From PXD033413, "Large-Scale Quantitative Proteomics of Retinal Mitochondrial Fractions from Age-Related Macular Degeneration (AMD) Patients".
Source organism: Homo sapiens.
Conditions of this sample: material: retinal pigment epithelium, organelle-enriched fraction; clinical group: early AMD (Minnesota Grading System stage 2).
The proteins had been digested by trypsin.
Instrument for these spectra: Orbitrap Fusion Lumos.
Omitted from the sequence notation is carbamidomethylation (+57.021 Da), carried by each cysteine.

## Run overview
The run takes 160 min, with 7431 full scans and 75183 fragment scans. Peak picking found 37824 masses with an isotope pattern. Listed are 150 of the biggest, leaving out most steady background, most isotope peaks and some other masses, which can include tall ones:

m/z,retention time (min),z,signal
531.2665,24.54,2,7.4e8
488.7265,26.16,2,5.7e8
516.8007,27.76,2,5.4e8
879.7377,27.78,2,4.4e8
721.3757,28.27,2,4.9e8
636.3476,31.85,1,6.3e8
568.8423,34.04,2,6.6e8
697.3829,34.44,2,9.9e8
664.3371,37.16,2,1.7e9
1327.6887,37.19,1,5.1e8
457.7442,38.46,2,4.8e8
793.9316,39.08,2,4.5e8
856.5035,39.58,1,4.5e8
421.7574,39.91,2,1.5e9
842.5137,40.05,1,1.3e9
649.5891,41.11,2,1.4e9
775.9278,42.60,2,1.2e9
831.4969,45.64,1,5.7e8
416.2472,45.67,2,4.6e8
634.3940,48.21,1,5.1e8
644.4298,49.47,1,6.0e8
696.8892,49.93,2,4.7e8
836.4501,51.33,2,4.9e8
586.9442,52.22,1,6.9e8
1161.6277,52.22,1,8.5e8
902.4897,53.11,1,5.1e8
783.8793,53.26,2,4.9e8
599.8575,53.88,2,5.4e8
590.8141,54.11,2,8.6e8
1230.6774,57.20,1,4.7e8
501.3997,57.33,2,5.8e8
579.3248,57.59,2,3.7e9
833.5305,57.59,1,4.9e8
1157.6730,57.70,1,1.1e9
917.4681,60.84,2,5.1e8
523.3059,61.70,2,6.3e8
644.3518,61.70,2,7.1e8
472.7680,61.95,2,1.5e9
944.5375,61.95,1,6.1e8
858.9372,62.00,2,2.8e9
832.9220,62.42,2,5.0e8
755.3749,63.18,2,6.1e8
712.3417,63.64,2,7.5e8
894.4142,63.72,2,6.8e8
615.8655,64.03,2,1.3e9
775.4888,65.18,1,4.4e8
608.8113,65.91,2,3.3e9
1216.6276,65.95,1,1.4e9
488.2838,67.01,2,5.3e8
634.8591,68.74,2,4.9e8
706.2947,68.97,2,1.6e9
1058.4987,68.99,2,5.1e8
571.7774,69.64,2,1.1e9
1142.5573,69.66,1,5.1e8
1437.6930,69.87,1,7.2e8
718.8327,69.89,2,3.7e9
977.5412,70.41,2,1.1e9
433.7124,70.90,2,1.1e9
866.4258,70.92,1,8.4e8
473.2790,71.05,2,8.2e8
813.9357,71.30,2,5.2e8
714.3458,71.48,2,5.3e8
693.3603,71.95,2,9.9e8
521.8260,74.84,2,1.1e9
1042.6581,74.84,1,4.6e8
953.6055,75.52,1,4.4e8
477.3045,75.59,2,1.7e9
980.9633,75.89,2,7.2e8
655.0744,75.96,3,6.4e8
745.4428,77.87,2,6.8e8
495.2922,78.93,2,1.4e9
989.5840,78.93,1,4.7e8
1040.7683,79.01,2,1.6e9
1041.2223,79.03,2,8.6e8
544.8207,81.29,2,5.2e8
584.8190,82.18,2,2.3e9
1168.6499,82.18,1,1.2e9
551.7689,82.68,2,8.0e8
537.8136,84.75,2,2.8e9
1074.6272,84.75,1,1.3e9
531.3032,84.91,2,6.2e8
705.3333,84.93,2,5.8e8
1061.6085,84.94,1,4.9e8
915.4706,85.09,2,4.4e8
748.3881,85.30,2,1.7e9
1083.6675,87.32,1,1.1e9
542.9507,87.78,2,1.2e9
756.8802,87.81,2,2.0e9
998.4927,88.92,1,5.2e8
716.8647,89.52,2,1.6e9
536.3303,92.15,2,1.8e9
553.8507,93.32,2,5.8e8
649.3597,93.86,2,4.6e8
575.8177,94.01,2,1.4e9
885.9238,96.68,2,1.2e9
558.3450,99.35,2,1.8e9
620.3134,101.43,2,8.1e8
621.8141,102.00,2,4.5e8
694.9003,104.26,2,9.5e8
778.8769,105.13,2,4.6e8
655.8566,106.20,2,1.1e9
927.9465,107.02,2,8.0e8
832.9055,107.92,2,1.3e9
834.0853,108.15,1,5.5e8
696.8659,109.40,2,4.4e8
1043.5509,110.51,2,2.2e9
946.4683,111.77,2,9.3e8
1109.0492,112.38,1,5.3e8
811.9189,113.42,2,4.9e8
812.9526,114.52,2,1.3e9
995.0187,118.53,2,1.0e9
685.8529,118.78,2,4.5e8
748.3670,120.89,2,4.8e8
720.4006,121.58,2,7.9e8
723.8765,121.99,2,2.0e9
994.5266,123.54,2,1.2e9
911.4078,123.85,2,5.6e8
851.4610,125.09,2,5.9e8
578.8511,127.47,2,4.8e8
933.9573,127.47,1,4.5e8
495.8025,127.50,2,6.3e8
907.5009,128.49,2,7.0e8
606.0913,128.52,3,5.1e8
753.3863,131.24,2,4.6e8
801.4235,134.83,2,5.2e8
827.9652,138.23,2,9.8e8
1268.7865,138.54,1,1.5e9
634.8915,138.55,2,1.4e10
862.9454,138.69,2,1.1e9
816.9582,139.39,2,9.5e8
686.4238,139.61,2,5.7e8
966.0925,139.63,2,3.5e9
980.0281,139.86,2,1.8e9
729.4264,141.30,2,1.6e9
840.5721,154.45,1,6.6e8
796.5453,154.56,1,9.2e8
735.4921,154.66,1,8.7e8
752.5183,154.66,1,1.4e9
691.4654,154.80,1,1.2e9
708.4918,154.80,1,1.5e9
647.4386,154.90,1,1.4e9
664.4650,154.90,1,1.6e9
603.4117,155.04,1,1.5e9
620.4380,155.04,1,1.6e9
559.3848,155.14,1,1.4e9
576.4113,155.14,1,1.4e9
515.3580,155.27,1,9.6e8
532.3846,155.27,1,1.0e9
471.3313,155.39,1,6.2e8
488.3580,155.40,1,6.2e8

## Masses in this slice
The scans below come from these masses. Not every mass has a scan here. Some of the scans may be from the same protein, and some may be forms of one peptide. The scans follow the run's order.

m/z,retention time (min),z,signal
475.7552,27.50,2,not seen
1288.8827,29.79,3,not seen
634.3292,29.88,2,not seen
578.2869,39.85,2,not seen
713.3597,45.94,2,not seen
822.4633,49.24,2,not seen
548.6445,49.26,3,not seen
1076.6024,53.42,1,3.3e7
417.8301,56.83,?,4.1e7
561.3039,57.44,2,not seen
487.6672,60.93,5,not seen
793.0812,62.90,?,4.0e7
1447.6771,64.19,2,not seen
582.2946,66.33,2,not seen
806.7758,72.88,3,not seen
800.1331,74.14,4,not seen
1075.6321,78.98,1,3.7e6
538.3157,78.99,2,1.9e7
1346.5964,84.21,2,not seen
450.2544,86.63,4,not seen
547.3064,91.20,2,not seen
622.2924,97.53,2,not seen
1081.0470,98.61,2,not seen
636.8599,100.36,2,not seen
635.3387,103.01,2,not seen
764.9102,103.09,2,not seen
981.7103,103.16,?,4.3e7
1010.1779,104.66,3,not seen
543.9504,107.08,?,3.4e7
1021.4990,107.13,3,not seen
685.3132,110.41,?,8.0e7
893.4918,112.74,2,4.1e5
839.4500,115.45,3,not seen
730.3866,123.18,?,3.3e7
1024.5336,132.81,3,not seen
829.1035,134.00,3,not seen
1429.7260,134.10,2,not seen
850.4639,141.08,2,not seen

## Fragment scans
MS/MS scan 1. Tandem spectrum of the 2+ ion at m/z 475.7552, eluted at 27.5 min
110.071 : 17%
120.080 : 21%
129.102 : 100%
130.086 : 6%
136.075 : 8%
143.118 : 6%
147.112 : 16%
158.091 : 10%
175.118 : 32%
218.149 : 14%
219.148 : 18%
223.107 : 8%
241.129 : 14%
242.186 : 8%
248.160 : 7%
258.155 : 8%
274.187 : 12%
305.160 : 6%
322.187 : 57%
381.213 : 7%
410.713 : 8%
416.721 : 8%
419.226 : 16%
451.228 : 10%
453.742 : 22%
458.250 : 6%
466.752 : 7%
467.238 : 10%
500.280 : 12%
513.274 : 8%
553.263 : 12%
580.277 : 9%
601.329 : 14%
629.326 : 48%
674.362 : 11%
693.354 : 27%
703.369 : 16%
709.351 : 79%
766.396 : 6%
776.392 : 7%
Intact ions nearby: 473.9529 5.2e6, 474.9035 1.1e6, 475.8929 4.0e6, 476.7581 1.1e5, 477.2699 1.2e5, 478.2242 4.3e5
Explained peaks: y1 +R at 175.118, y2 +F at 322.187, y3 +E at 451.228, y4 +E at 580.277, y5 +L at 693.354, b2 +TR at 258.155, b4 +LE at 500.280, b5 +E at 629.326, b6 +F at 776.392, y1-NH3 at 158.091, y2-NH3 at 305.160, y6-NH3++ at 416.721, b2-NH3 at 241.129, a5 at 601.329, parent-H2O++ at 466.752, parent-NH3++ at 467.238, immonium F at 120.080
Best hit: TRLEEFR (0.99)

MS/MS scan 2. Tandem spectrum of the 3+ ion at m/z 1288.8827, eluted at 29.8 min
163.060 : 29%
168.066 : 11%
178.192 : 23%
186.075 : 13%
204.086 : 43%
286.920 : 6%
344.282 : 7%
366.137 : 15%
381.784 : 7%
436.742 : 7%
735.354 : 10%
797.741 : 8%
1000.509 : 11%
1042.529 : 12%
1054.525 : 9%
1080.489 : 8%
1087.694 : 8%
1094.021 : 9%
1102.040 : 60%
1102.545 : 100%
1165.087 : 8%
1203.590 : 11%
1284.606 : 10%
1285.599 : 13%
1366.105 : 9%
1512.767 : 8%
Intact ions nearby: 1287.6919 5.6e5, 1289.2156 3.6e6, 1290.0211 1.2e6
Explained peaks: no assignments
Best hit: unassigned

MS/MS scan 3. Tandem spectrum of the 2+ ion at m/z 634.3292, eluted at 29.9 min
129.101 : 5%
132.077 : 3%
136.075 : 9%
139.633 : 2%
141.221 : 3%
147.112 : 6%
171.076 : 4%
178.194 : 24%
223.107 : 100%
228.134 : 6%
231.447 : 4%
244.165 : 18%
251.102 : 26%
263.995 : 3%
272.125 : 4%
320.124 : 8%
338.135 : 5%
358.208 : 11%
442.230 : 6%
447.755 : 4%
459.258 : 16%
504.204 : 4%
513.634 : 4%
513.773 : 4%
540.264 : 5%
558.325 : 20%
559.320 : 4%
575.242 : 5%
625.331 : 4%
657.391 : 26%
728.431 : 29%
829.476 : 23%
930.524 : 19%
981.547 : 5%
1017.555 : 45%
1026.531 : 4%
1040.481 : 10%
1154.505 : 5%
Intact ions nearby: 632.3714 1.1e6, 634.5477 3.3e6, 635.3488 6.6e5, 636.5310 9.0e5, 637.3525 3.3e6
Explained peaks: y1 +K at 147.112, y2 +P at 244.165, y3 +N at 358.208, y4 +T at 459.258, y5 +V at 558.325, y6 +V at 657.391, y7 +A at 728.431, y8 +T at 829.476, y9 +T at 930.524, y10 +S at 1017.555, b2 +SY at 251.102, b3 +S at 338.135, y1-H2O at 129.101, y4-NH3 at 442.230, b3-H2O at 320.124, a2 at 223.107, immonium Y at 136.075
Best hit: SYSTTAVVTNPK (0.99)

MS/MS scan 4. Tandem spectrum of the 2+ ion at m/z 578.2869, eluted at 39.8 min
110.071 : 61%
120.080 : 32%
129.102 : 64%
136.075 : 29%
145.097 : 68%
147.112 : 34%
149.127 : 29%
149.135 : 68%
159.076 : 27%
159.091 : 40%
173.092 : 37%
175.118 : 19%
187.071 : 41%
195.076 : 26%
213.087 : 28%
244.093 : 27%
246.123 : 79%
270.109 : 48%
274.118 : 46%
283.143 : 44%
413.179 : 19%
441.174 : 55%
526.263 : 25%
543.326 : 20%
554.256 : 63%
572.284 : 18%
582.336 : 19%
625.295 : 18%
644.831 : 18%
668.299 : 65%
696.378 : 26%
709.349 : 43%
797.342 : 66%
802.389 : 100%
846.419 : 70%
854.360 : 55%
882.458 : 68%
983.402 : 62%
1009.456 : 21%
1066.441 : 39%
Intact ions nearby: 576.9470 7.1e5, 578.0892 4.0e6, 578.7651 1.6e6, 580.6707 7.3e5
Explained peaks: y1 +K at 147.112, y5 at 582.336, y6 +N at 696.378, y7 +W at 882.458, b2 +SW at 274.118, b8 at 1009.456, y1-H2O at 129.102, y8-NH3++ at 526.263, a2 at 246.123, immonium H at 110.071, immonium W at 159.091
Best hit: SWWNHVAQK (0.99)

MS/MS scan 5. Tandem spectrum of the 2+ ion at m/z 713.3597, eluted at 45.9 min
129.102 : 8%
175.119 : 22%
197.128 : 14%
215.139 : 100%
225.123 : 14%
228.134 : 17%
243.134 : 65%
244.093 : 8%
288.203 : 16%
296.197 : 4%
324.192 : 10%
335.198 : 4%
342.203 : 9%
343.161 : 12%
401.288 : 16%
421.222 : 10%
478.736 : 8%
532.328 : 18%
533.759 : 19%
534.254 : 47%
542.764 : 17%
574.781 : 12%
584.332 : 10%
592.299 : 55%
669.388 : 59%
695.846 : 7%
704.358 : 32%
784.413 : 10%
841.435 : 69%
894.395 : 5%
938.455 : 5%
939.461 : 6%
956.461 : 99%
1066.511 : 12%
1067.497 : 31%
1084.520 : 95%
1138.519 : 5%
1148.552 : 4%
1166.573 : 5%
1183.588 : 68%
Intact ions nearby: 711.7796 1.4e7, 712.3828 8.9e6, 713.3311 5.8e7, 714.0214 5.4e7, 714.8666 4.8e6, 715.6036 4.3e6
Explained peaks: y1 +R at 175.119, y2 +I at 288.203, y3 +I at 401.288, y4 +M at 532.328, y5 +H at 669.388, y6 +D at 784.413, y7 +G at 841.435, y7++ at 421.222, y8 +D at 956.461, y8++ at 478.736, y9 +Q at 1084.520, y9++ at 542.764, y10 +V at 1183.588, y10++ at 592.299, b2 +EI at 243.134, b3 +V at 342.203, b8 at 894.395, b10 +MI at 1138.519, y8-H2O at 938.455, y9-H2O at 1066.511, y9-NH3 at 1067.497, y9-H2O++ at 533.759, y9-NH3++ at 534.254, y10-NH3 at 1166.573, b2-H2O at 225.123, b3-H2O at 324.192, a2 at 215.139, parent-H2O++ at 704.358, int(VQ) at 228.134, int(QD) at 244.093, int(VQD) at 343.161
Best hit: EIVQDGDHMIIR (0.99)

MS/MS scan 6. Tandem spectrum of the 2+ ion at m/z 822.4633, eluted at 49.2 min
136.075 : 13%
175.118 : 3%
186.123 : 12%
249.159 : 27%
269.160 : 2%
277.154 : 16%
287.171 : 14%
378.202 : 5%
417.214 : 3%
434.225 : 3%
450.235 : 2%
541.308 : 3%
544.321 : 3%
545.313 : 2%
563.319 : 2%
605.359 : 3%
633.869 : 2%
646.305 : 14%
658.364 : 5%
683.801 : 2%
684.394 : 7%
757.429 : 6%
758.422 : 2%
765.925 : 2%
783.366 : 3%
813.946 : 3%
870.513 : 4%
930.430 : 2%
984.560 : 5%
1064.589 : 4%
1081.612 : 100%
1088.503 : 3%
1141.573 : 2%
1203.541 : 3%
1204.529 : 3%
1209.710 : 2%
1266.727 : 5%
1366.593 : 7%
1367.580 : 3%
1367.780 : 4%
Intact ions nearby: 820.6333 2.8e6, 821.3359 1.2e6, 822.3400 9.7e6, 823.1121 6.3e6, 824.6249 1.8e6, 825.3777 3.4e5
Explained peaks: y1 +R at 175.118, y5 at 544.321, y6 +N at 658.364, y7 +V at 757.429, y8 +L at 870.513, y9 +N at 984.560, y10 +P at 1081.612, y10++ at 541.308, y11 +K at 1209.710, y11++ at 605.359, y12 +G at 1266.727, y12++ at 633.869, y13 +T at 1367.780, y13++ at 684.394, y14++ +Y at 765.925, b2 +LY at 277.154, b3 +T at 378.202, b5 +GK at 563.319, y10-NH3 at 1064.589, b4-H2O at 417.214, b5-H2O at 545.313, a2 at 249.159, parent-NH3++ at 813.946, int(GK) at 186.123, int(TGK-H2O) at 269.160, int(TGK) at 287.171, int(YTGK) at 450.235, immonium Y at 136.075
Best hit: LYTGKPNLVNGLQAR (0.99)
Apparently also in the isolation window: YIYDSAFHPDTGEK, charge 2, m/z 821.87; its peaks: y4 at 434.225, y6 at 646.305, y7 at 783.366, y8 at 930.430, y10 at 1088.503, y12 at 1366.593

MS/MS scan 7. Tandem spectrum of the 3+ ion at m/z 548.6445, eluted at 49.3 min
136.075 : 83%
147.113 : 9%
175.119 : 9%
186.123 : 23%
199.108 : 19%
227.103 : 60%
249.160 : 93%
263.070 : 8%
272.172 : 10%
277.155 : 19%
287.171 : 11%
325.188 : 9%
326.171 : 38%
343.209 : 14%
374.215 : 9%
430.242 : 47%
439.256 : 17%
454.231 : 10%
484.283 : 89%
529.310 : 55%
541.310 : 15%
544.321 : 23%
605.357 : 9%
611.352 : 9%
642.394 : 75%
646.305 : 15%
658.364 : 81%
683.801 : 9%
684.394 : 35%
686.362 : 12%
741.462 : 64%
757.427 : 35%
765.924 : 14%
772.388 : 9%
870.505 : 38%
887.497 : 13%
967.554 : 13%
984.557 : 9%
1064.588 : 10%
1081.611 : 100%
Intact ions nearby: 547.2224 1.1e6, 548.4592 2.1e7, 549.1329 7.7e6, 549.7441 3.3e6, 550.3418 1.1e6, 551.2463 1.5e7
Same neutral mass as scan 6, at another charge and at about the same time. Shared peaks include scan 6's y6, y7, y9, y10, y10++, y11++, y13++ and y14++.
Explained peaks: y1 +R at 175.119, y3 +QA at 374.215, y5 +GL at 544.321, y6 +N at 658.364, y7 +V at 757.427, y9 +NL at 984.557, y10 +P at 1081.611, y10++ at 541.310, y11++ +K at 605.357, y13++ +TG at 684.394, y14++ +Y at 765.924, b2 +LY at 277.155, b8 at 887.497, y10-NH3 at 1064.588, a2 at 249.160, int(GK) at 186.123, int(TGK) at 287.171, int(PNL) at 325.188, immonium Y at 136.075
Best hit: LYTGKPNLVNGLQAR (0.99)

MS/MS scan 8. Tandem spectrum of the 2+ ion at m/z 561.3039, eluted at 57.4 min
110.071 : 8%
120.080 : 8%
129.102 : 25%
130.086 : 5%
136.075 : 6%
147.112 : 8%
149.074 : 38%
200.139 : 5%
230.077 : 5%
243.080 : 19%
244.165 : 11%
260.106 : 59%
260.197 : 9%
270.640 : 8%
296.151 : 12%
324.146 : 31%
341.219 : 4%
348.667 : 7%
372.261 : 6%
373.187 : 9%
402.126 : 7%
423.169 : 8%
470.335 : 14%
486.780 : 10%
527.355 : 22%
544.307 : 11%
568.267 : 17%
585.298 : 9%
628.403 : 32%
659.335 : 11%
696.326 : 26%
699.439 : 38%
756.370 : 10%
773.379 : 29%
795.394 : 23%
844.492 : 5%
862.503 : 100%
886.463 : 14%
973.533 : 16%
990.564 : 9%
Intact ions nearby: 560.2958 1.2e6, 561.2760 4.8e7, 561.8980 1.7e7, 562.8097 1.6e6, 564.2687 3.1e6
Explained peaks: y1 +K at 147.112, y2 +L at 260.197, y4 +PL at 470.335, y5 +G at 527.355, y6 +T at 628.403, y7 +A at 699.439, y8 +Y at 862.503, y9 +Q at 990.564, b2 +MQ at 260.106, b3 +Y at 423.169, y1-H2O at 129.102, y1-NH3 at 130.086, y7-H2O++ at 341.219, y8-H2O at 844.492, y9-NH3 at 973.533, y9-H2O++ at 486.780, b2-NH3 at 243.080, immonium Y at 136.075
Best hit: MQYATGPLLK (0.99)

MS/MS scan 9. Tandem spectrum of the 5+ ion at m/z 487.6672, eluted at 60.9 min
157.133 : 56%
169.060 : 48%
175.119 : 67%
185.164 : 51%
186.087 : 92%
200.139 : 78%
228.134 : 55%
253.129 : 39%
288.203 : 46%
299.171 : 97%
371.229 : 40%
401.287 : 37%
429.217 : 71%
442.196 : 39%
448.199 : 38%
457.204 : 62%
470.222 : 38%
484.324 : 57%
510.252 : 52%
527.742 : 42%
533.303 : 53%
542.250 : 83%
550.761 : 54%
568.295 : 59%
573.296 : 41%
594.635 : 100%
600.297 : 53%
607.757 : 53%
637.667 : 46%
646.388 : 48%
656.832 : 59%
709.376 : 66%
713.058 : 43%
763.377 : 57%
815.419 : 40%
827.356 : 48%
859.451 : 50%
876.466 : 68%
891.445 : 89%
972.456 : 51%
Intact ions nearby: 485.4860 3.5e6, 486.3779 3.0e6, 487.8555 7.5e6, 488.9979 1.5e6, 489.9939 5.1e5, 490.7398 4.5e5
Relative to scan 5, this peptide measures about 1008.59 Da heavier. Shared peaks include scan 5's y1, y2 and y3.
Explained peaks: y1 +R at 175.119, y2 +I at 288.203, y3 +I at 401.287, y7++ at 429.217, y8 +D at 972.456, y9++ +Q at 550.761, y10++ +V at 600.297, y11++ +I at 656.832, y15++ at 891.445, y15+++ at 594.635, b3 +IAN at 299.171, y4-CH4SO at 484.324, y9-NH3++ at 542.250, y10-CH4SO++ at 568.295, y15-CH4SO++ at 859.451, a2 at 157.133, int(KEI) at 371.229, int(PDKE) at 470.222
Best hit: IANLLKPDKEIVQDGDHM[+15.9949]IIR (0.98)

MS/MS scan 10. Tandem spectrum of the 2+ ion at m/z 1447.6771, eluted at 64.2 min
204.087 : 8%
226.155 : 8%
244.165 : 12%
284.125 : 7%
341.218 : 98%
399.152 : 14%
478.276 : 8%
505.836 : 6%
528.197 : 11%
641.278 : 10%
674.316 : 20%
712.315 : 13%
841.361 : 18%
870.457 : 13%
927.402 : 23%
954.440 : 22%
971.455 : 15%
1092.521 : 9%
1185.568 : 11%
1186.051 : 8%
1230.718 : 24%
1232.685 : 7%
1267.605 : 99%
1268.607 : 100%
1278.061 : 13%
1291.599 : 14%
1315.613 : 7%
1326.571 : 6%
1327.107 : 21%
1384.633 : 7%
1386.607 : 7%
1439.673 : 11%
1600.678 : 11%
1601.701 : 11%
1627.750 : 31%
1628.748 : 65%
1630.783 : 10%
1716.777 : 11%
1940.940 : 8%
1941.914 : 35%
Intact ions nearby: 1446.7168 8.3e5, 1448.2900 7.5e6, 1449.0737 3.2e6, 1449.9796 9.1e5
Explained peaks: y2 +PK at 244.165, y3 +P at 341.218, y4 +H at 478.276, y7 +TYQ at 870.457, y11 at 1267.605, b7 at 712.315, b8 +E at 841.361, b9 +L at 954.440, b15 at 1627.750, y2-H2O at 226.155, int(APD) at 284.125, int(PDAD) at 399.152, int(PDADE) at 528.197, int(PDADEL) at 641.278, int(PKGEFD) at 674.316, y11 isotope at 1268.607
Best hit: LEAPDADELPKGEFDPGQDTYQHPPK (0.90)

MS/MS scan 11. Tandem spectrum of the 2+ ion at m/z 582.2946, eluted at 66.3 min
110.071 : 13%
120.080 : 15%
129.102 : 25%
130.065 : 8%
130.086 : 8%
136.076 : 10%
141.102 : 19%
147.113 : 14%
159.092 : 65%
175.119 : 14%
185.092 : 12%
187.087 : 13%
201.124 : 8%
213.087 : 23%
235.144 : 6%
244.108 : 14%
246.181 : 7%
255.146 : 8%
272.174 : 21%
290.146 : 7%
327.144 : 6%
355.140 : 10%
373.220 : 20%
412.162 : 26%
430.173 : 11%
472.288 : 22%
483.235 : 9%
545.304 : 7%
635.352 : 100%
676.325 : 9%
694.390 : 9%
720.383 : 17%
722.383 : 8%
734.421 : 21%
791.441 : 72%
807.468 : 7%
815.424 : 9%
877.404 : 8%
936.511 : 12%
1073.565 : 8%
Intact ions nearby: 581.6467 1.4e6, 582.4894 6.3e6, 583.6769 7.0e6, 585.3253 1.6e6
Explained peaks: y1 +R at 175.119, y2 +P at 272.174, y3 +T at 373.220, y4 +V at 472.288, y5 +Y at 635.352, y6 +V at 734.421, y7 +G at 791.441, b4 at 430.173, y2-NH3 at 255.146, b3-H2O at 355.140, b4-H2O at 412.162, int(VT) at 201.124, int(GW) at 244.108, immonium Y at 136.076, immonium W at 159.092
Best hit: EGWGVYVTPR (0.99)

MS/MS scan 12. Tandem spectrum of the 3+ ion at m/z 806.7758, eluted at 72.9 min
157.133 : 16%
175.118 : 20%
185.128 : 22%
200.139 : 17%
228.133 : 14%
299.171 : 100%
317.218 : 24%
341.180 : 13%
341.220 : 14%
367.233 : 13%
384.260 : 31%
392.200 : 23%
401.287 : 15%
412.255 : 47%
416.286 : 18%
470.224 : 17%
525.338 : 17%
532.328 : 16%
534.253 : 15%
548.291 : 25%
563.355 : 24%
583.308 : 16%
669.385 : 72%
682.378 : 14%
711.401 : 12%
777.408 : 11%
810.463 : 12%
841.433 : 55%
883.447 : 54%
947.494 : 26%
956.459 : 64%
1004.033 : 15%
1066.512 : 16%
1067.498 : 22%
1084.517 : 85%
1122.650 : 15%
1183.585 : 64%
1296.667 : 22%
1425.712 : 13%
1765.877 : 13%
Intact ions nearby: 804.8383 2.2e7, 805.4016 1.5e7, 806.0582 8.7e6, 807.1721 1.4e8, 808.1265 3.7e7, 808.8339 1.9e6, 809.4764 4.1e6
Relative to scan 9, this peptide measures about 15.99 Da lighter. Recurring here: that scan's b3, y1 and y3. Moved by the same mass, divided by the ion's charge: that scan's y8 to 956.459, y15++ to 883.447.
Explained peaks: y1 +R at 175.118, y3 +II at 401.287, y4 +M at 532.328, y5 +H at 669.385, y7 +GD at 841.433, y8 +D at 956.459, y9 +Q at 1084.517, y10 +V at 1183.585, y11 +I at 1296.667, y12 +E at 1425.712, y13++ +K at 777.408, y15 +PD at 1765.877, y15++ at 883.447, y16++ +K at 947.494, y17++ +L at 1004.033, b2 +IA at 185.128, b3 +N at 299.171, b4 +L at 412.255, b5 +L at 525.338, b10 at 1122.650, y3-NH3 at 384.260, y8-NH3++ at 470.224, y9-H2O at 1066.512, y9-NH3 at 1067.498, y9-NH3++ at 534.253, b7-NH3++ at 367.233, a2 at 157.133, int(NL-CO) at 200.139, int(NL) at 228.133, int(KPD) at 341.180, int(NLL) at 341.220, int(PDKEI) at 583.308, int(PDKEIV) at 682.378
Best hit: IANLLKPDKEIVQDGDHMIIR (0.99)

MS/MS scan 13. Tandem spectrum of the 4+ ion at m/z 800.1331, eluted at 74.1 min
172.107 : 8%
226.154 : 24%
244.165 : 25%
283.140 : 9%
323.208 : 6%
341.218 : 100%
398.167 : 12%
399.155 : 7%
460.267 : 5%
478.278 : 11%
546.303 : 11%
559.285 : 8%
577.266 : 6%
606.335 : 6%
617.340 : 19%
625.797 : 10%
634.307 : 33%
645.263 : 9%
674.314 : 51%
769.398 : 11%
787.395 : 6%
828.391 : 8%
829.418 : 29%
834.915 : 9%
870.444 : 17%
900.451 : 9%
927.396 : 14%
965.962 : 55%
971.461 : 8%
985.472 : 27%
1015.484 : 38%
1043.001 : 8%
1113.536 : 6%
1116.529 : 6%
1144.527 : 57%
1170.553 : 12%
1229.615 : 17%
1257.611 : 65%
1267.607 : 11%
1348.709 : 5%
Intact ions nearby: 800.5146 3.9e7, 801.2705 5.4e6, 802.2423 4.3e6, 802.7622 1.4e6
Compared with scan 10, this peptide measures about 303.16 Da heavier. The peaks in common include scan 10's y2, y3, y4, y7 and y11. Moved by the same mass: that scan's b7 to 1015.484 (b9 here), b8 to 1144.527 (b10 here), b9 to 1257.611 (b11 here).
Explained peaks: y2 +PK at 244.165, y3 +P at 341.218, y4 +H at 478.278, y5 +Q at 606.335, y6 +Y at 769.398, y7 +T at 870.444, y8 +D at 985.472, y9 +Q at 1113.536, y10 +G at 1170.553, y11 +P at 1267.607, y11++ at 634.307, b4 at 546.303, b5 +A at 617.340, b7 +PD at 829.418, b8 +A at 900.451, b9 +D at 1015.484, b10 +E at 1144.527, b11 +L at 1257.611, b15++ at 834.915, b17++ +FD at 965.962, b19++ +PG at 1043.001, y2-H2O at 226.154, y3-H2O at 323.208, y4-H2O at 460.267, y10-NH3++ at 577.266, y11-NH3++ at 625.797, a10 at 1116.529, a11 at 1229.615, int(PGQ) at 283.140, int(DPGQ) at 398.167, int(PKGEF) at 559.285, int(PKGEFD) at 674.314
Best hit: FRLEAPDADELPKGEFDPGQDTYQHPPK (0.99)

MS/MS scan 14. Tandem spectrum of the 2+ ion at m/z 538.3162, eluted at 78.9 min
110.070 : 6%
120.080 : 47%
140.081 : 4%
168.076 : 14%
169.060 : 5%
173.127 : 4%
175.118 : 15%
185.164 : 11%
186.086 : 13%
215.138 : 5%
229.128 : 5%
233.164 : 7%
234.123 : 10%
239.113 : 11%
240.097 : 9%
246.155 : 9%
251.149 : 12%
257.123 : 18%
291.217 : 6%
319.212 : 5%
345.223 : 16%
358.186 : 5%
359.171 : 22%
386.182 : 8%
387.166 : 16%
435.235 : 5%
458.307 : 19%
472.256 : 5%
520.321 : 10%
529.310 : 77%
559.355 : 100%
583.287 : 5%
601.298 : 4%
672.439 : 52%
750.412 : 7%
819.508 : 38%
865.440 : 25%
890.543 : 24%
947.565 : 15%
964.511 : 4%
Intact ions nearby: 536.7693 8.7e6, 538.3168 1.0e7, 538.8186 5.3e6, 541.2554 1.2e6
Explained peaks: y1 +R at 175.118, y2 +A at 246.155, y3 +V at 345.223, y4 +L at 458.307, y5 +T at 559.355, y6 +I at 672.439, y7 +F at 819.508, y8 +A at 890.543, y9 +G at 947.565, b2 +QG at 186.086, b3 +A at 257.123, b2-H2O at 168.076, b2-NH3 at 169.060, b3-H2O at 239.113, b3-NH3 at 240.097, b4-H2O at 386.182, b4-NH3 at 387.166, b6-NH3 at 601.298, a3 at 229.128, parent-H2O++ at 529.310, int(IT) at 215.138, immonium F at 120.080
Best hit: QGAFITLVAR (0.99)

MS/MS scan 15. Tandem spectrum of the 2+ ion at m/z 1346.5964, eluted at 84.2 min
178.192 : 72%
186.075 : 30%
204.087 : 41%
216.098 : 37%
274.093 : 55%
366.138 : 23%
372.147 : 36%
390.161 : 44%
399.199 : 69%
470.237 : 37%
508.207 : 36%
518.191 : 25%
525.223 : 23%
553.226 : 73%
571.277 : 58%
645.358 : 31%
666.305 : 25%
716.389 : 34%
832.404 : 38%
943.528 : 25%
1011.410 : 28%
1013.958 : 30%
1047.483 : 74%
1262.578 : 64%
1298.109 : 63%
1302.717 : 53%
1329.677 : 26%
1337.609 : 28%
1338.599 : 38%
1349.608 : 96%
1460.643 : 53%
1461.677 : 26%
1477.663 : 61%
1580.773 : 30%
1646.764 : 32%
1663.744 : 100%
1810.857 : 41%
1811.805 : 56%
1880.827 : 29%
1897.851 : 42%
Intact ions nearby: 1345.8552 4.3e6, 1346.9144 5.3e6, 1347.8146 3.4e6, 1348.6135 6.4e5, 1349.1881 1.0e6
Explained peaks: y3 +HDK at 399.199, y4 +A at 470.237, y5 +T at 571.277, y7 +NF at 832.404, y9 +SQ at 1047.483, y11 +SQ at 1262.578, y12 +S at 1349.608, y13 +Q at 1477.663, y14 +W at 1663.744, y16 +SF at 1897.851, y17++ +E at 1013.958, b4 at 390.161, b5 +Y at 553.226, b6 +I at 666.305, y13-NH3 at 1460.643, y16-NH3 at 1880.827, b4-H2O at 372.147, parent-H2O++ at 1337.609, int(SQ) at 216.098
Best hit: SSSQYIESFWQSSQSQNFTAHDK (0.99)

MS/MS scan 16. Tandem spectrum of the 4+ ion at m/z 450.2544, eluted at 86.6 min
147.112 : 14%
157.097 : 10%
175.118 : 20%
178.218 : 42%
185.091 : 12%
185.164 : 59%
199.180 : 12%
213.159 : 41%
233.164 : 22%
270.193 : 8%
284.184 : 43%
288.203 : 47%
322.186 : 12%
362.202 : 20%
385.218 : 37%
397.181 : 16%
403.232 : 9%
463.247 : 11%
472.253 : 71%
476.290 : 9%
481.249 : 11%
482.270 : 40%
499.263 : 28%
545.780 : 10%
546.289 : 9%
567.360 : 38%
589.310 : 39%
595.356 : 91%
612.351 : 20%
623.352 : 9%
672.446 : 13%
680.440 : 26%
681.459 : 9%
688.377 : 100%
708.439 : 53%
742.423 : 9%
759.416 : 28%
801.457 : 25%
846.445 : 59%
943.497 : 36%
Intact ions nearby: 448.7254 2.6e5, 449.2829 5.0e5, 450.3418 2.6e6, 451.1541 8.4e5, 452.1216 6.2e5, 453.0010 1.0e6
Explained peaks: y1 +K at 147.112, y3 +SQ at 362.202, y4 +H at 499.263, y5 +I at 612.351, y6 +F at 759.416, y7 +S at 846.445, y8 +P at 943.497, y8++ at 472.253, y9++ +F at 545.780, b2 +IR at 270.193, b3 +D at 385.218, b4 +P at 482.270, b5 +I at 595.356, b6 +L at 708.439, y4-H2O at 481.249, y8-H2O++ at 463.247, a5 at 567.360, a6 at 680.440, int(PS-CO) at 157.097, int(PS) at 185.091
Best hit: IRDPILFPSFIHSQK (0.99)

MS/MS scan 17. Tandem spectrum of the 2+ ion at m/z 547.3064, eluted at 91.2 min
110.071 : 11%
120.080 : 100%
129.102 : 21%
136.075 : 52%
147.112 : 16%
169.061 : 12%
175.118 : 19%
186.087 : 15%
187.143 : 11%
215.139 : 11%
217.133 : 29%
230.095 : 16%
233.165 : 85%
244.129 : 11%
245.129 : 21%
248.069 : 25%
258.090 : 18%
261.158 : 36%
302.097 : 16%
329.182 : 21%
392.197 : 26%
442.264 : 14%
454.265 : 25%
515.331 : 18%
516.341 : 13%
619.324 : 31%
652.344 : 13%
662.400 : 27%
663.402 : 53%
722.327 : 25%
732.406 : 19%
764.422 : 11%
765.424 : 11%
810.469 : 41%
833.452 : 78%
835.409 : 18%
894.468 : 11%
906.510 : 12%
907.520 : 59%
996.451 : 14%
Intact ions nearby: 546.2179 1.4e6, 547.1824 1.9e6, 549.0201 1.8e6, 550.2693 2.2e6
Explained peaks: y1 +K at 147.112, y3 +MN at 392.197, y5 +NI at 619.324, y6 +I at 732.406, b2 +FL at 261.158, b7 at 833.452, y1-H2O at 129.102, y2-NH3 at 244.129, a2 at 233.165, int(TIN) at 329.182, int(LTIN) at 442.264, immonium F at 120.080
Best hit: FLTINIMNK (0.99)

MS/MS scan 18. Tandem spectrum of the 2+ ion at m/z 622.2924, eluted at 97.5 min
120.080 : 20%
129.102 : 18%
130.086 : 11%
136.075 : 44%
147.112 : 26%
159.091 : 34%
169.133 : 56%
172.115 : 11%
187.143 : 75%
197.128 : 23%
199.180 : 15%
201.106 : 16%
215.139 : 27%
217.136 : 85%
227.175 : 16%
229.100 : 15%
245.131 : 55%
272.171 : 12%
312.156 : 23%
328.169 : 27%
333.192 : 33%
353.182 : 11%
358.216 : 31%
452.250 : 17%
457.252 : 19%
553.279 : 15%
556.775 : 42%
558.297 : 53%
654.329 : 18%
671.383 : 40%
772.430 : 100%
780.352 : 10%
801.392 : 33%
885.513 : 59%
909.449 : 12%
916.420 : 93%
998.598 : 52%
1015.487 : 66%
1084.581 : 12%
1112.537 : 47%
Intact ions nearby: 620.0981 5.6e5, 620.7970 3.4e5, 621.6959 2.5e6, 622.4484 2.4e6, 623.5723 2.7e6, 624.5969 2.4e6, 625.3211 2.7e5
Explained peaks: y1 +K at 147.112, y2 +W at 333.192, y4 +GY at 553.279, y5 +T at 654.329, y6 +F at 801.392, y7 +D at 916.420, y8 +V at 1015.487, y9 +P at 1112.537, y9++ at 556.775, b2 +MP at 229.100, b3 +V at 328.169, y1-H2O at 129.102, y1-NH3 at 130.086, a2 at 201.106, int(PVD) at 312.156, immonium F at 120.080, immonium Y at 136.075, immonium W at 159.091
Best hit: MPVDFTGYWK (0.99)
Apparently also in the isolation window: MILLTLTGQPR, charge 2, m/z 621.86; its peaks: b2 at 245.131, y2 at 272.171, b3 at 358.216, y4 at 457.252, y5 at 558.297, y6 at 671.383, y7 at 772.430, y8 at 885.513, y9 at 998.598

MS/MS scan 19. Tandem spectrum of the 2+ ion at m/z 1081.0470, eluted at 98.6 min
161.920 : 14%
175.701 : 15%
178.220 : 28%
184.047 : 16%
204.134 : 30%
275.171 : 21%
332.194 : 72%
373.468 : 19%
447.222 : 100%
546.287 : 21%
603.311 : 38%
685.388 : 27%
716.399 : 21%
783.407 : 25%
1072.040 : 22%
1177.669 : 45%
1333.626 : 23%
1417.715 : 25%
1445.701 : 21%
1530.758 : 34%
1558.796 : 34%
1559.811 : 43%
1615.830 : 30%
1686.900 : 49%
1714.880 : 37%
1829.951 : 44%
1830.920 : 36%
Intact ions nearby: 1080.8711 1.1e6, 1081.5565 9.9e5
Explained peaks: no assignments
Best hit: unassigned

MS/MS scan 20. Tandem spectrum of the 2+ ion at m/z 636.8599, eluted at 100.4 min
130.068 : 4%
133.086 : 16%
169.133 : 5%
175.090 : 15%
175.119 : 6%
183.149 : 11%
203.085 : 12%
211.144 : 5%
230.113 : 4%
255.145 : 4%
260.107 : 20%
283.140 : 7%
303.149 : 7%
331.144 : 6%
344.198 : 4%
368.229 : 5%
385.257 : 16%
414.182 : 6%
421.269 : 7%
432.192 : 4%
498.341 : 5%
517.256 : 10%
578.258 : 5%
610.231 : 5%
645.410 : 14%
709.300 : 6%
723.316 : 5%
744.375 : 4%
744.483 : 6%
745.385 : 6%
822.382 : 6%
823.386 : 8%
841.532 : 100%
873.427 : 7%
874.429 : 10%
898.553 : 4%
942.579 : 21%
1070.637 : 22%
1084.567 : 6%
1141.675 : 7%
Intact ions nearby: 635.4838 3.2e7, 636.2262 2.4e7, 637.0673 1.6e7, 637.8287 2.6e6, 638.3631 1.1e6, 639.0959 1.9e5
Explained peaks: y1 +R at 175.119, y3 +PL at 385.257, y4 +I at 498.341, y5 +F at 645.410, y6 +V at 744.483, y7 +P at 841.532, y7++ at 421.269, y8 +T at 942.579, y10 +GA at 1070.637, y11 +A at 1141.675, b2 +MA at 203.085, b3 +G at 260.107, b4 +A at 331.144, b5 +T at 432.192, y3-NH3 at 368.229, b5-H2O at 414.182, a2 at 175.090, a4 at 303.149, int(IP-CO) at 183.149, int(IP) at 211.144, int(GAT) at 230.113, int(PVF) at 344.198
Best hit: MAGATPVFIPLR (0.99)

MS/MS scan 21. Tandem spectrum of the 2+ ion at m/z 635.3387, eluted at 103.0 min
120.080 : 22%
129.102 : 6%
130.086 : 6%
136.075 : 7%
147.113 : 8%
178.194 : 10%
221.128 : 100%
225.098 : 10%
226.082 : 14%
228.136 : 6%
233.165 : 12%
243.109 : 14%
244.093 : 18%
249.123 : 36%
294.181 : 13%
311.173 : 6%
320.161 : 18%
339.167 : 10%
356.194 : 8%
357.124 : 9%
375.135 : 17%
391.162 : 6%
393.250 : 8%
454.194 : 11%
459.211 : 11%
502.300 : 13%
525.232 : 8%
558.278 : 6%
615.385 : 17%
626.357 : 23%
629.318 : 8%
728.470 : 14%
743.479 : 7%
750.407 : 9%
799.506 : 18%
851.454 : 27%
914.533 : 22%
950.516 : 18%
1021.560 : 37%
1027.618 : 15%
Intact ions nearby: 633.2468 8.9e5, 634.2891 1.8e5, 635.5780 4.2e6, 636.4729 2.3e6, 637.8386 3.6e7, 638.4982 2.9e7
Explained peaks: y1 +K at 147.113, y2 +F at 294.181, y3 +V at 393.250, y6 +DEL at 750.407, y7 +T at 851.454, y8 +V at 950.516, y9 +A at 1021.560, b2 +TF at 249.123, b3 +A at 320.161, y1-H2O at 129.102, y1-NH3 at 130.086, a2 at 221.128, int(TDEL) at 459.211, immonium F at 120.080
Best hit: TFAVTDELVFK (0.99)
Apparently also in the isolation window: QNLDALLNQLK, charge 2, m/z 635.36; its peaks: b2 at 243.109, b3 at 356.194, y4 at 502.300, y5 at 615.385, y6 at 728.470, y7 at 799.506, y8 at 914.533, y9 at 1027.618

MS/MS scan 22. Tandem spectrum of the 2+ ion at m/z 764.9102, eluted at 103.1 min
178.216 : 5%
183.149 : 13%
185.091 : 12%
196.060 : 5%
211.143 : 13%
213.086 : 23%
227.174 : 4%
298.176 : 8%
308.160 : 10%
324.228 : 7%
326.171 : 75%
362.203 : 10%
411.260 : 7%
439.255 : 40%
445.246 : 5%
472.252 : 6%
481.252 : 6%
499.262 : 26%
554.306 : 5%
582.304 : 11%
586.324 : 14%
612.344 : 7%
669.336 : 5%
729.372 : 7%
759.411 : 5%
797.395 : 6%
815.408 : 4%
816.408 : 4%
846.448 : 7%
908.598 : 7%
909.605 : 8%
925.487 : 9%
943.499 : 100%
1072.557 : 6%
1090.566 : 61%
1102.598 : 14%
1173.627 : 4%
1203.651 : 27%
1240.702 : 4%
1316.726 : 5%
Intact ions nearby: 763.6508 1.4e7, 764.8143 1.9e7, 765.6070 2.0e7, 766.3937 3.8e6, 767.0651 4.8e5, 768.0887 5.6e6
Compared with scan 16, this peptide measures about 269.18 Da lighter. Recurring here: scan 16's y3, y4, y5, y6, y7, y8 and y8++. Moved by the same mass: scan 16's b4 to 213.086 (b2 here), b5 to 326.171 (b3 here), b6 to 439.255 (b4 here).
Explained peaks: y3 +SQK at 362.203, y4 +H at 499.262, y5 +I at 612.344, y6 +F at 759.411, y7 +S at 846.448, y8 +P at 943.499, y8++ at 472.252, y9 +F at 1090.566, y10 +L at 1203.651, y11 +I at 1316.726, b2 +DP at 213.086, b3 +I at 326.171, b4 +L at 439.255, b5 +F at 586.324, y4-H2O at 481.252, y8-H2O at 925.487, y9-H2O at 1072.557, b3-H2O at 308.160, a2 at 185.091, a3 at 298.176, a4 at 411.260, int(PI-CO) at 183.149, int(PI) at 211.143, int(IL) at 227.174, int(PIL) at 324.228, int(LFPS) at 445.246, int(PSFIH) at 582.304, int(PSFIHS) at 669.336
Best hit: DPILFPSFIHSQK (0.99)

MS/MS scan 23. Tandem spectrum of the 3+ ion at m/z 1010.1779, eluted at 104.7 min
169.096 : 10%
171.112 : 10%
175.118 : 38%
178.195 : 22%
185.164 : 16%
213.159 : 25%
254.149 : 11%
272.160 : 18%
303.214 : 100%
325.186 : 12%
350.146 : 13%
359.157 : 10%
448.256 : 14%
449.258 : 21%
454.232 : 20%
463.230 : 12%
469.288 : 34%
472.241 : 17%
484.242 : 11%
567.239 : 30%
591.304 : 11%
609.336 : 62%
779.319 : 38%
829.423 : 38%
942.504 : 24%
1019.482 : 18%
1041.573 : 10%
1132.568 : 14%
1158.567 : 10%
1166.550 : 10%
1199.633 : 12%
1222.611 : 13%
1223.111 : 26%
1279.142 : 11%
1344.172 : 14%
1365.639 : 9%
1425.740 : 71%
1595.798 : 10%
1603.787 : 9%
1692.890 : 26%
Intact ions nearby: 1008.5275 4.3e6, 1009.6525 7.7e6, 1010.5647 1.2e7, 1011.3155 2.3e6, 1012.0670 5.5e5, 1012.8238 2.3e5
Explained peaks: y5 at 609.336, y7 +GY at 829.423, y8 +I at 942.504, y9 +V at 1041.573, y11 +SA at 1199.633, y13 +PE at 1425.740, y16 +PAV at 1692.890, y23++ at 1222.611, y24++ +I at 1279.142, b2 +LG at 171.112, b3 +T at 272.160, b5 +AE at 472.241, b16 at 1603.787, b3-H2O at 254.149, b4-H2O at 325.186, b5-H2O at 454.232, int(PA) at 169.096, int(VI-CO) at 185.164, int(VI) at 213.159, int(DHP) at 350.146, int(GTAE) at 359.157, int(PHDI) at 463.230, int(PESAV) at 484.242, y23++ isotope at 1223.111
Best hit: LGTAEIEDAIADHPAVPESAVIGYPHDIK (0.90)

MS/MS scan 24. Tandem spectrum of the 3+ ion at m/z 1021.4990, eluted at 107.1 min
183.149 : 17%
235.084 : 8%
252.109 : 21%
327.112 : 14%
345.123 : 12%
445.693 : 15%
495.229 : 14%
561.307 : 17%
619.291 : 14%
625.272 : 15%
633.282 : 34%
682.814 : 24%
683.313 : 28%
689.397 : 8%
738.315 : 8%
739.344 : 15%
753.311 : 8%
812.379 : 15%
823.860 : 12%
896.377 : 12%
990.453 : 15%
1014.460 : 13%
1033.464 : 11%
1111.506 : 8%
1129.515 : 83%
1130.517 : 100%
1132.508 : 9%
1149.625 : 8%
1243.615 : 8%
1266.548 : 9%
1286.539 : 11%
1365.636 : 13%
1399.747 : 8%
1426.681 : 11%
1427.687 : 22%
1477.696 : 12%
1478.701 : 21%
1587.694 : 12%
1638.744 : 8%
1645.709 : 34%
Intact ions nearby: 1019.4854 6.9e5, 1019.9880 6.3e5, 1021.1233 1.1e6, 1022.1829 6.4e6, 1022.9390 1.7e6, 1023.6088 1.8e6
Explained peaks: y12++ at 682.814, y13 +L at 1477.696, y13++ at 739.344, y24++ at 1365.636, b9 at 1014.460, b10 +P at 1111.506, b22++ at 1243.615, y12++ isotope at 683.313, y13 isotope at 1478.701
Best hit: MSLFYAEATPMLKTLSNATMHFVSENK via the M+1 peak (0.60)

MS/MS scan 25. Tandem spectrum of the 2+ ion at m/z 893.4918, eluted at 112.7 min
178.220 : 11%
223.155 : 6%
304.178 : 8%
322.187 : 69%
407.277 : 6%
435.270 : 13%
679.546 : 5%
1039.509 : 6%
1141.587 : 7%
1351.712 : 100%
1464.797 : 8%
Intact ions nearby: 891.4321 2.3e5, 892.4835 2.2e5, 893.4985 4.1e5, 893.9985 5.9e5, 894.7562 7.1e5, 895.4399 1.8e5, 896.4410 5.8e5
Explained peaks: y9 at 1141.587, y11 +PL at 1351.712, y12 +I at 1464.797, b3 +IAH at 322.187, b4 +I at 435.270, b3-H2O at 304.178, a4 at 407.277
Best hit: IAHIPLYFVNAQFPR (0.60)

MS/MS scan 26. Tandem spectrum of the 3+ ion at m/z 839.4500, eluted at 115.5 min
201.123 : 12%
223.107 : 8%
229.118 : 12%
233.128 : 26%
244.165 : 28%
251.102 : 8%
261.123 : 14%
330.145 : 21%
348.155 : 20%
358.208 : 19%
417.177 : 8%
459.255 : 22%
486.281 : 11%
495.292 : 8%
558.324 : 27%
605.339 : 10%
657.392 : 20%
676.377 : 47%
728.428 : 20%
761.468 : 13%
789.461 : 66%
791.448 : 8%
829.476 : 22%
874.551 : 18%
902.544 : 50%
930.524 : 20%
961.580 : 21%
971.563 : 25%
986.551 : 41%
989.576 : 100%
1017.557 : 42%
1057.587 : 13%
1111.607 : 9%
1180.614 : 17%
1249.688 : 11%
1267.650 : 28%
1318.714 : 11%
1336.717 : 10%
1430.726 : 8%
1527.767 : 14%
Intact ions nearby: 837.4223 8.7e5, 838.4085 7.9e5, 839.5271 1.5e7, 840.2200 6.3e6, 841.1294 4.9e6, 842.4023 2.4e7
Compared with scan 3, the neutral mass is about 1248.68 Da heavier. Shared peaks include that scan's y3, y4, y5, y6, y7, y8, y9 and y10.
Explained peaks: y2 +PK at 244.165, y3 +N at 358.208, y4 +T at 459.255, y5 +V at 558.324, y6 +V at 657.392, y7 +A at 728.428, y8 +T at 829.476, y9 +T at 930.524, y10 +S at 1017.557, y11 +Y at 1180.614, y12 +S at 1267.650, y13 +Y at 1430.726, y14 +P at 1527.767, b5 at 605.339, b6 +A at 676.377, b7 +L at 789.461, b8 +L at 902.544, b9 +S at 989.576, b9++ at 495.292, b11 +PY at 1249.688, b12 +S at 1336.717, b9-H2O at 971.563, b12-H2O at 1318.714, a7 at 761.468, a8 at 874.551, a9 at 961.580, int(LS) at 201.123, int(YS-CO) at 223.107, int(PY-CO) at 233.128, int(YS) at 251.102, int(PY) at 261.123, int(SPY-H2O) at 330.145, int(SPY) at 348.155
Best hit: RYTIAALLSPYSYSTTAVVTNPK (0.99)

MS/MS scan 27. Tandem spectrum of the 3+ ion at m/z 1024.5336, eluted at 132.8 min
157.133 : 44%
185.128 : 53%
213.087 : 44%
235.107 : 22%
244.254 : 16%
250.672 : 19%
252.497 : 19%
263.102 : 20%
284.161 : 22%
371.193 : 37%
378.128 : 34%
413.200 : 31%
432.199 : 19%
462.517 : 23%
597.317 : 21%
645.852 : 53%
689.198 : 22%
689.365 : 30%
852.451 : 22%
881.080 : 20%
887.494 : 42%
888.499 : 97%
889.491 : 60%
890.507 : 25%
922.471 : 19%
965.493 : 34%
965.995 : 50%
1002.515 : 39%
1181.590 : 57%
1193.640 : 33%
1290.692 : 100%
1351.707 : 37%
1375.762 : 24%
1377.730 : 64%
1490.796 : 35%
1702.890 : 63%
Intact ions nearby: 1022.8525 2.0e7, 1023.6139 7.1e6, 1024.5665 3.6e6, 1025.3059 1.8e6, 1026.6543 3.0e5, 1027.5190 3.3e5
Explained peaks: y10 at 1193.640, y10++ at 597.317, y11 +P at 1290.692, y11++ at 645.852, y12 +S at 1377.730, y12++ at 689.365, y13 +I at 1490.796, y15 +PD at 1702.890, b2 +LA at 185.128, b4 +AD at 371.193, b14-H2O at 1351.707, a2 at 157.133, int(DP) at 213.087, int(PSV) at 284.161, int(PDIS) at 413.200
Best hit: LAADPSVVNLGQGFPDISPPTYVKEELSK (0.90)

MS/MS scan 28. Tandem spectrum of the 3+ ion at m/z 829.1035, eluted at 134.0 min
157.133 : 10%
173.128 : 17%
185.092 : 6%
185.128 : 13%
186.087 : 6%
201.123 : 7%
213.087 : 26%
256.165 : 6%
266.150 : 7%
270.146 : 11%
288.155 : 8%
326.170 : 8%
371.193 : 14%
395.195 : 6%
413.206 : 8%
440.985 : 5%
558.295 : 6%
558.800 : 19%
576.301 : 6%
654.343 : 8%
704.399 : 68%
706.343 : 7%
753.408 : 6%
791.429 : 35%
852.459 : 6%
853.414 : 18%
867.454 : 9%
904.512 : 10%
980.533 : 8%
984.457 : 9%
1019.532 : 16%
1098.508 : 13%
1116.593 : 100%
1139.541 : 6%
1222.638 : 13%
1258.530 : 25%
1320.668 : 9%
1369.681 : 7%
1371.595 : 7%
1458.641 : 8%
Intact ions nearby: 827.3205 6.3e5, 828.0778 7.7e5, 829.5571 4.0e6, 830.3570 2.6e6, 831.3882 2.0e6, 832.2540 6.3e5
Against scan 27, this peptide measures about 586.29 Da lighter. Recurring here: scan 27's b2 and b4. Moved by the same mass: that scan's y11 to 704.399 (y6 here), y12 to 791.429 (y7 here), y13 to 904.512 (y8 here), y15 to 1116.593 (y10 here).
Explained peaks: y6 at 704.399, y7 +S at 791.429, y8 +I at 904.512, y9 +D at 1019.532, y10 +P at 1116.593, y10++ at 558.800, y12 +GF at 1320.668, b2 +LA at 185.128, b3 +A at 256.165, b4 +D at 371.193, b7 +PSV at 654.343, b8 +V at 753.408, b9 +N at 867.454, b10 +L at 980.533, b13 +GQG at 1222.638, a2 at 157.133, int(PS) at 185.092, int(GQ) at 186.087, int(DP) at 213.087, int(PDI) at 326.170
Best hit: LAADPSVVNLGQGFPDISPPTYVK (0.99)
Apparently also in the isolation window: SLSLCNMFLDEMAK, charge 2, m/z 829.88; its peaks: b2 at 201.123, b3 at 288.155, y6 at 706.343, y7 at 853.414, y8 at 984.457, y10 at 1258.530, y12 at 1458.641

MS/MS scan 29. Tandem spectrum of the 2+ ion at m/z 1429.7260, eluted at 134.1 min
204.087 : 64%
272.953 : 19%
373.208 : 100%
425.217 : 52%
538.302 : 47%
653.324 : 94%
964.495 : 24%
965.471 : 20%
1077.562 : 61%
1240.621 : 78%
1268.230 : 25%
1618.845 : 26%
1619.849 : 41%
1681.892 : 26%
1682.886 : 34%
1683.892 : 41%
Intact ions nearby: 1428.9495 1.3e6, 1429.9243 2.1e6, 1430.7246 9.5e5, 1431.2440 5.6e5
Explained peaks: y3 +PEK at 373.208, y15 at 1618.845, b4 at 425.217, b5 +I at 538.302, b6 +D at 653.324, b10 at 1077.562, b11 +Y at 1240.621, y15 isotope at 1619.849
Best hit: SLSHIDPDVLYPSLNVTSFDSVVPEK (0.60)

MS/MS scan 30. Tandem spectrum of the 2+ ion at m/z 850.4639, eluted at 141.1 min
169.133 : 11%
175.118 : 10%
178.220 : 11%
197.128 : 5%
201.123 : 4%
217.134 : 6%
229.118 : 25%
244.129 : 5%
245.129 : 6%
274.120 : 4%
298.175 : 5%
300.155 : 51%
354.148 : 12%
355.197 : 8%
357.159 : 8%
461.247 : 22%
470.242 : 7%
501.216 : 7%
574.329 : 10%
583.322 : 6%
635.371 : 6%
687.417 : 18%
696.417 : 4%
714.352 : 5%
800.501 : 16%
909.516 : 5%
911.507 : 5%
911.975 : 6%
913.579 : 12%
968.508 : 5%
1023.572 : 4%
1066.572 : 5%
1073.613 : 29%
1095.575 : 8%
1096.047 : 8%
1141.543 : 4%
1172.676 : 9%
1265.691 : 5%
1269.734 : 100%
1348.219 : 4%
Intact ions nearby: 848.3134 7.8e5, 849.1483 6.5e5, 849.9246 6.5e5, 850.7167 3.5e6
Explained peaks: y1 +R at 175.118, y4 +GTQ at 461.247, y5 +L at 574.329, y6 +L at 687.417, y7 +L at 800.501, y8 +L at 913.579, y9 +C at 1073.613, y10 +V at 1172.676, y11 +P at 1269.734, y11++ at 635.371, b2 +LD at 229.118, b3 +A at 300.155, a2 at 201.123, int(PV-CO) at 169.133, int(PV) at 197.128, int(CL) at 274.120, int(PVC) at 357.159, int(PVCL) at 470.242
Best hit: LDAMPVCLLLLGTQR (0.99)

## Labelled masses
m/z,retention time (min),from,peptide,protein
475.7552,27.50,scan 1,TRLEEFR,TOR1AIP1
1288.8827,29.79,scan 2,unlabelled,-
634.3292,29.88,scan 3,SYSTTAVVTNPK,TTR
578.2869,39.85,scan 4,SWWNHVAQK,FADS3
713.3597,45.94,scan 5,EIVQDGDHMIIR,RBP1
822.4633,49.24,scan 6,LYTGKPNLVNGLQAR,ERG28
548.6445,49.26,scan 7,LYTGKPNLVNGLQAR,ERG28
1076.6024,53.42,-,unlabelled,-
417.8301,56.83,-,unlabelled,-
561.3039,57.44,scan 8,MQYATGPLLK,SELENOT
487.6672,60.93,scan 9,IANLLKPDKEIVQDGDHM[+15.9949]IIR,RBP1
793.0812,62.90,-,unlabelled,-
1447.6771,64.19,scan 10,LEAPDADELPKGEFDPGQDTYQHPPK,ACO2
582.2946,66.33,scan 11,EGWGVYVTPR,TOR1AIP1
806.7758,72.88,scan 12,IANLLKPDKEIVQDGDHMIIR,RBP1
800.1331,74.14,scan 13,FRLEAPDADELPKGEFDPGQDTYQHPPK,ACO2
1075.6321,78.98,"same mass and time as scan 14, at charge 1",QGAFITLVAR,KDSR
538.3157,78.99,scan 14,QGAFITLVAR,KDSR
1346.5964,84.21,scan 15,SSSQYIESFWQSSQSQNFTAHDK,TOR1AIP1
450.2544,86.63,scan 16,IRDPILFPSFIHSQK,CAT
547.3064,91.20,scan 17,FLTINIMNK,PREPL
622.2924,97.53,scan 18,MPVDFTGYWK,RBP1
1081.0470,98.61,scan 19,unlabelled,-
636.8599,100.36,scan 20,MAGATPVFIPLR,KYAT3
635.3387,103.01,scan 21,TFAVTDELVFK,CCDC22
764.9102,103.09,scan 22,DPILFPSFIHSQK,CAT
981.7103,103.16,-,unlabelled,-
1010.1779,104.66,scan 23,LGTAEIEDAIADHPAVPESAVIGYPHDIK,ACSS1
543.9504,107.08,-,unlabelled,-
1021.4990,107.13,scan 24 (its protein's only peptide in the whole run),MSLFYAEATPMLKTLSNATMHFVSENK via the M+1 peak (uncertain),"CYRIA, if the peptide is right (rests on one peptide)"
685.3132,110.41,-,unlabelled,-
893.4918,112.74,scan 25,IAHIPLYFVNAQFPR (uncertain),"AAAS, if the peptide is right"
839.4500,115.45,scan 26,RYTIAALLSPYSYSTTAVVTNPK,TTR
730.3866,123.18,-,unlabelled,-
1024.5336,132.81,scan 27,LAADPSVVNLGQGFPDISPPTYVKEELSK,KYAT3
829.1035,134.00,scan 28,LAADPSVVNLGQGFPDISPPTYVK,KYAT3
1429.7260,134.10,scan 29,SLSHIDPDVLYPSLNVTSFDSVVPEK (uncertain),"ALG2, if the peptide is right"
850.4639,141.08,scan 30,LDAMPVCLLLLGTQR,MON1B

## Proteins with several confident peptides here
- Scans 1, 11 and 15: 3 peptides of Torsin-1A-interacting protein 1 (TOR1AIP1, Q5JTV8). These scans cover residues 13-22, 85-91 and 252-274 of its 583 residues.
- Scans 3 and 26: 2 peptides of Transthyretin (TTR, P02766). These scans cover residues 124-146 of its 147 residues.
- Scans 5, 9, 12 and 18: 3 peptides of Retinol-binding protein 1 (RBP1, P09455). These scans cover residues 1-10 and 33-53 of its 135 residues.
- Scans 10 and 13: 2 peptides of Aconitate hydratase, mitochondrial (ACO2, Q99798). These scans cover residues 522-549 of its 780 residues.
- Scans 16 and 22: 2 peptides of Catalase (CAT, P04040). These scans cover residues 155-169 of its 527 residues.
- Scans 20, 27 and 28: 3 peptides of Kynurenine--oxoglutarate transaminase 3 (KYAT3, Q6YP21). These scans cover residues 59-87 and 168-179 of its 454 residues.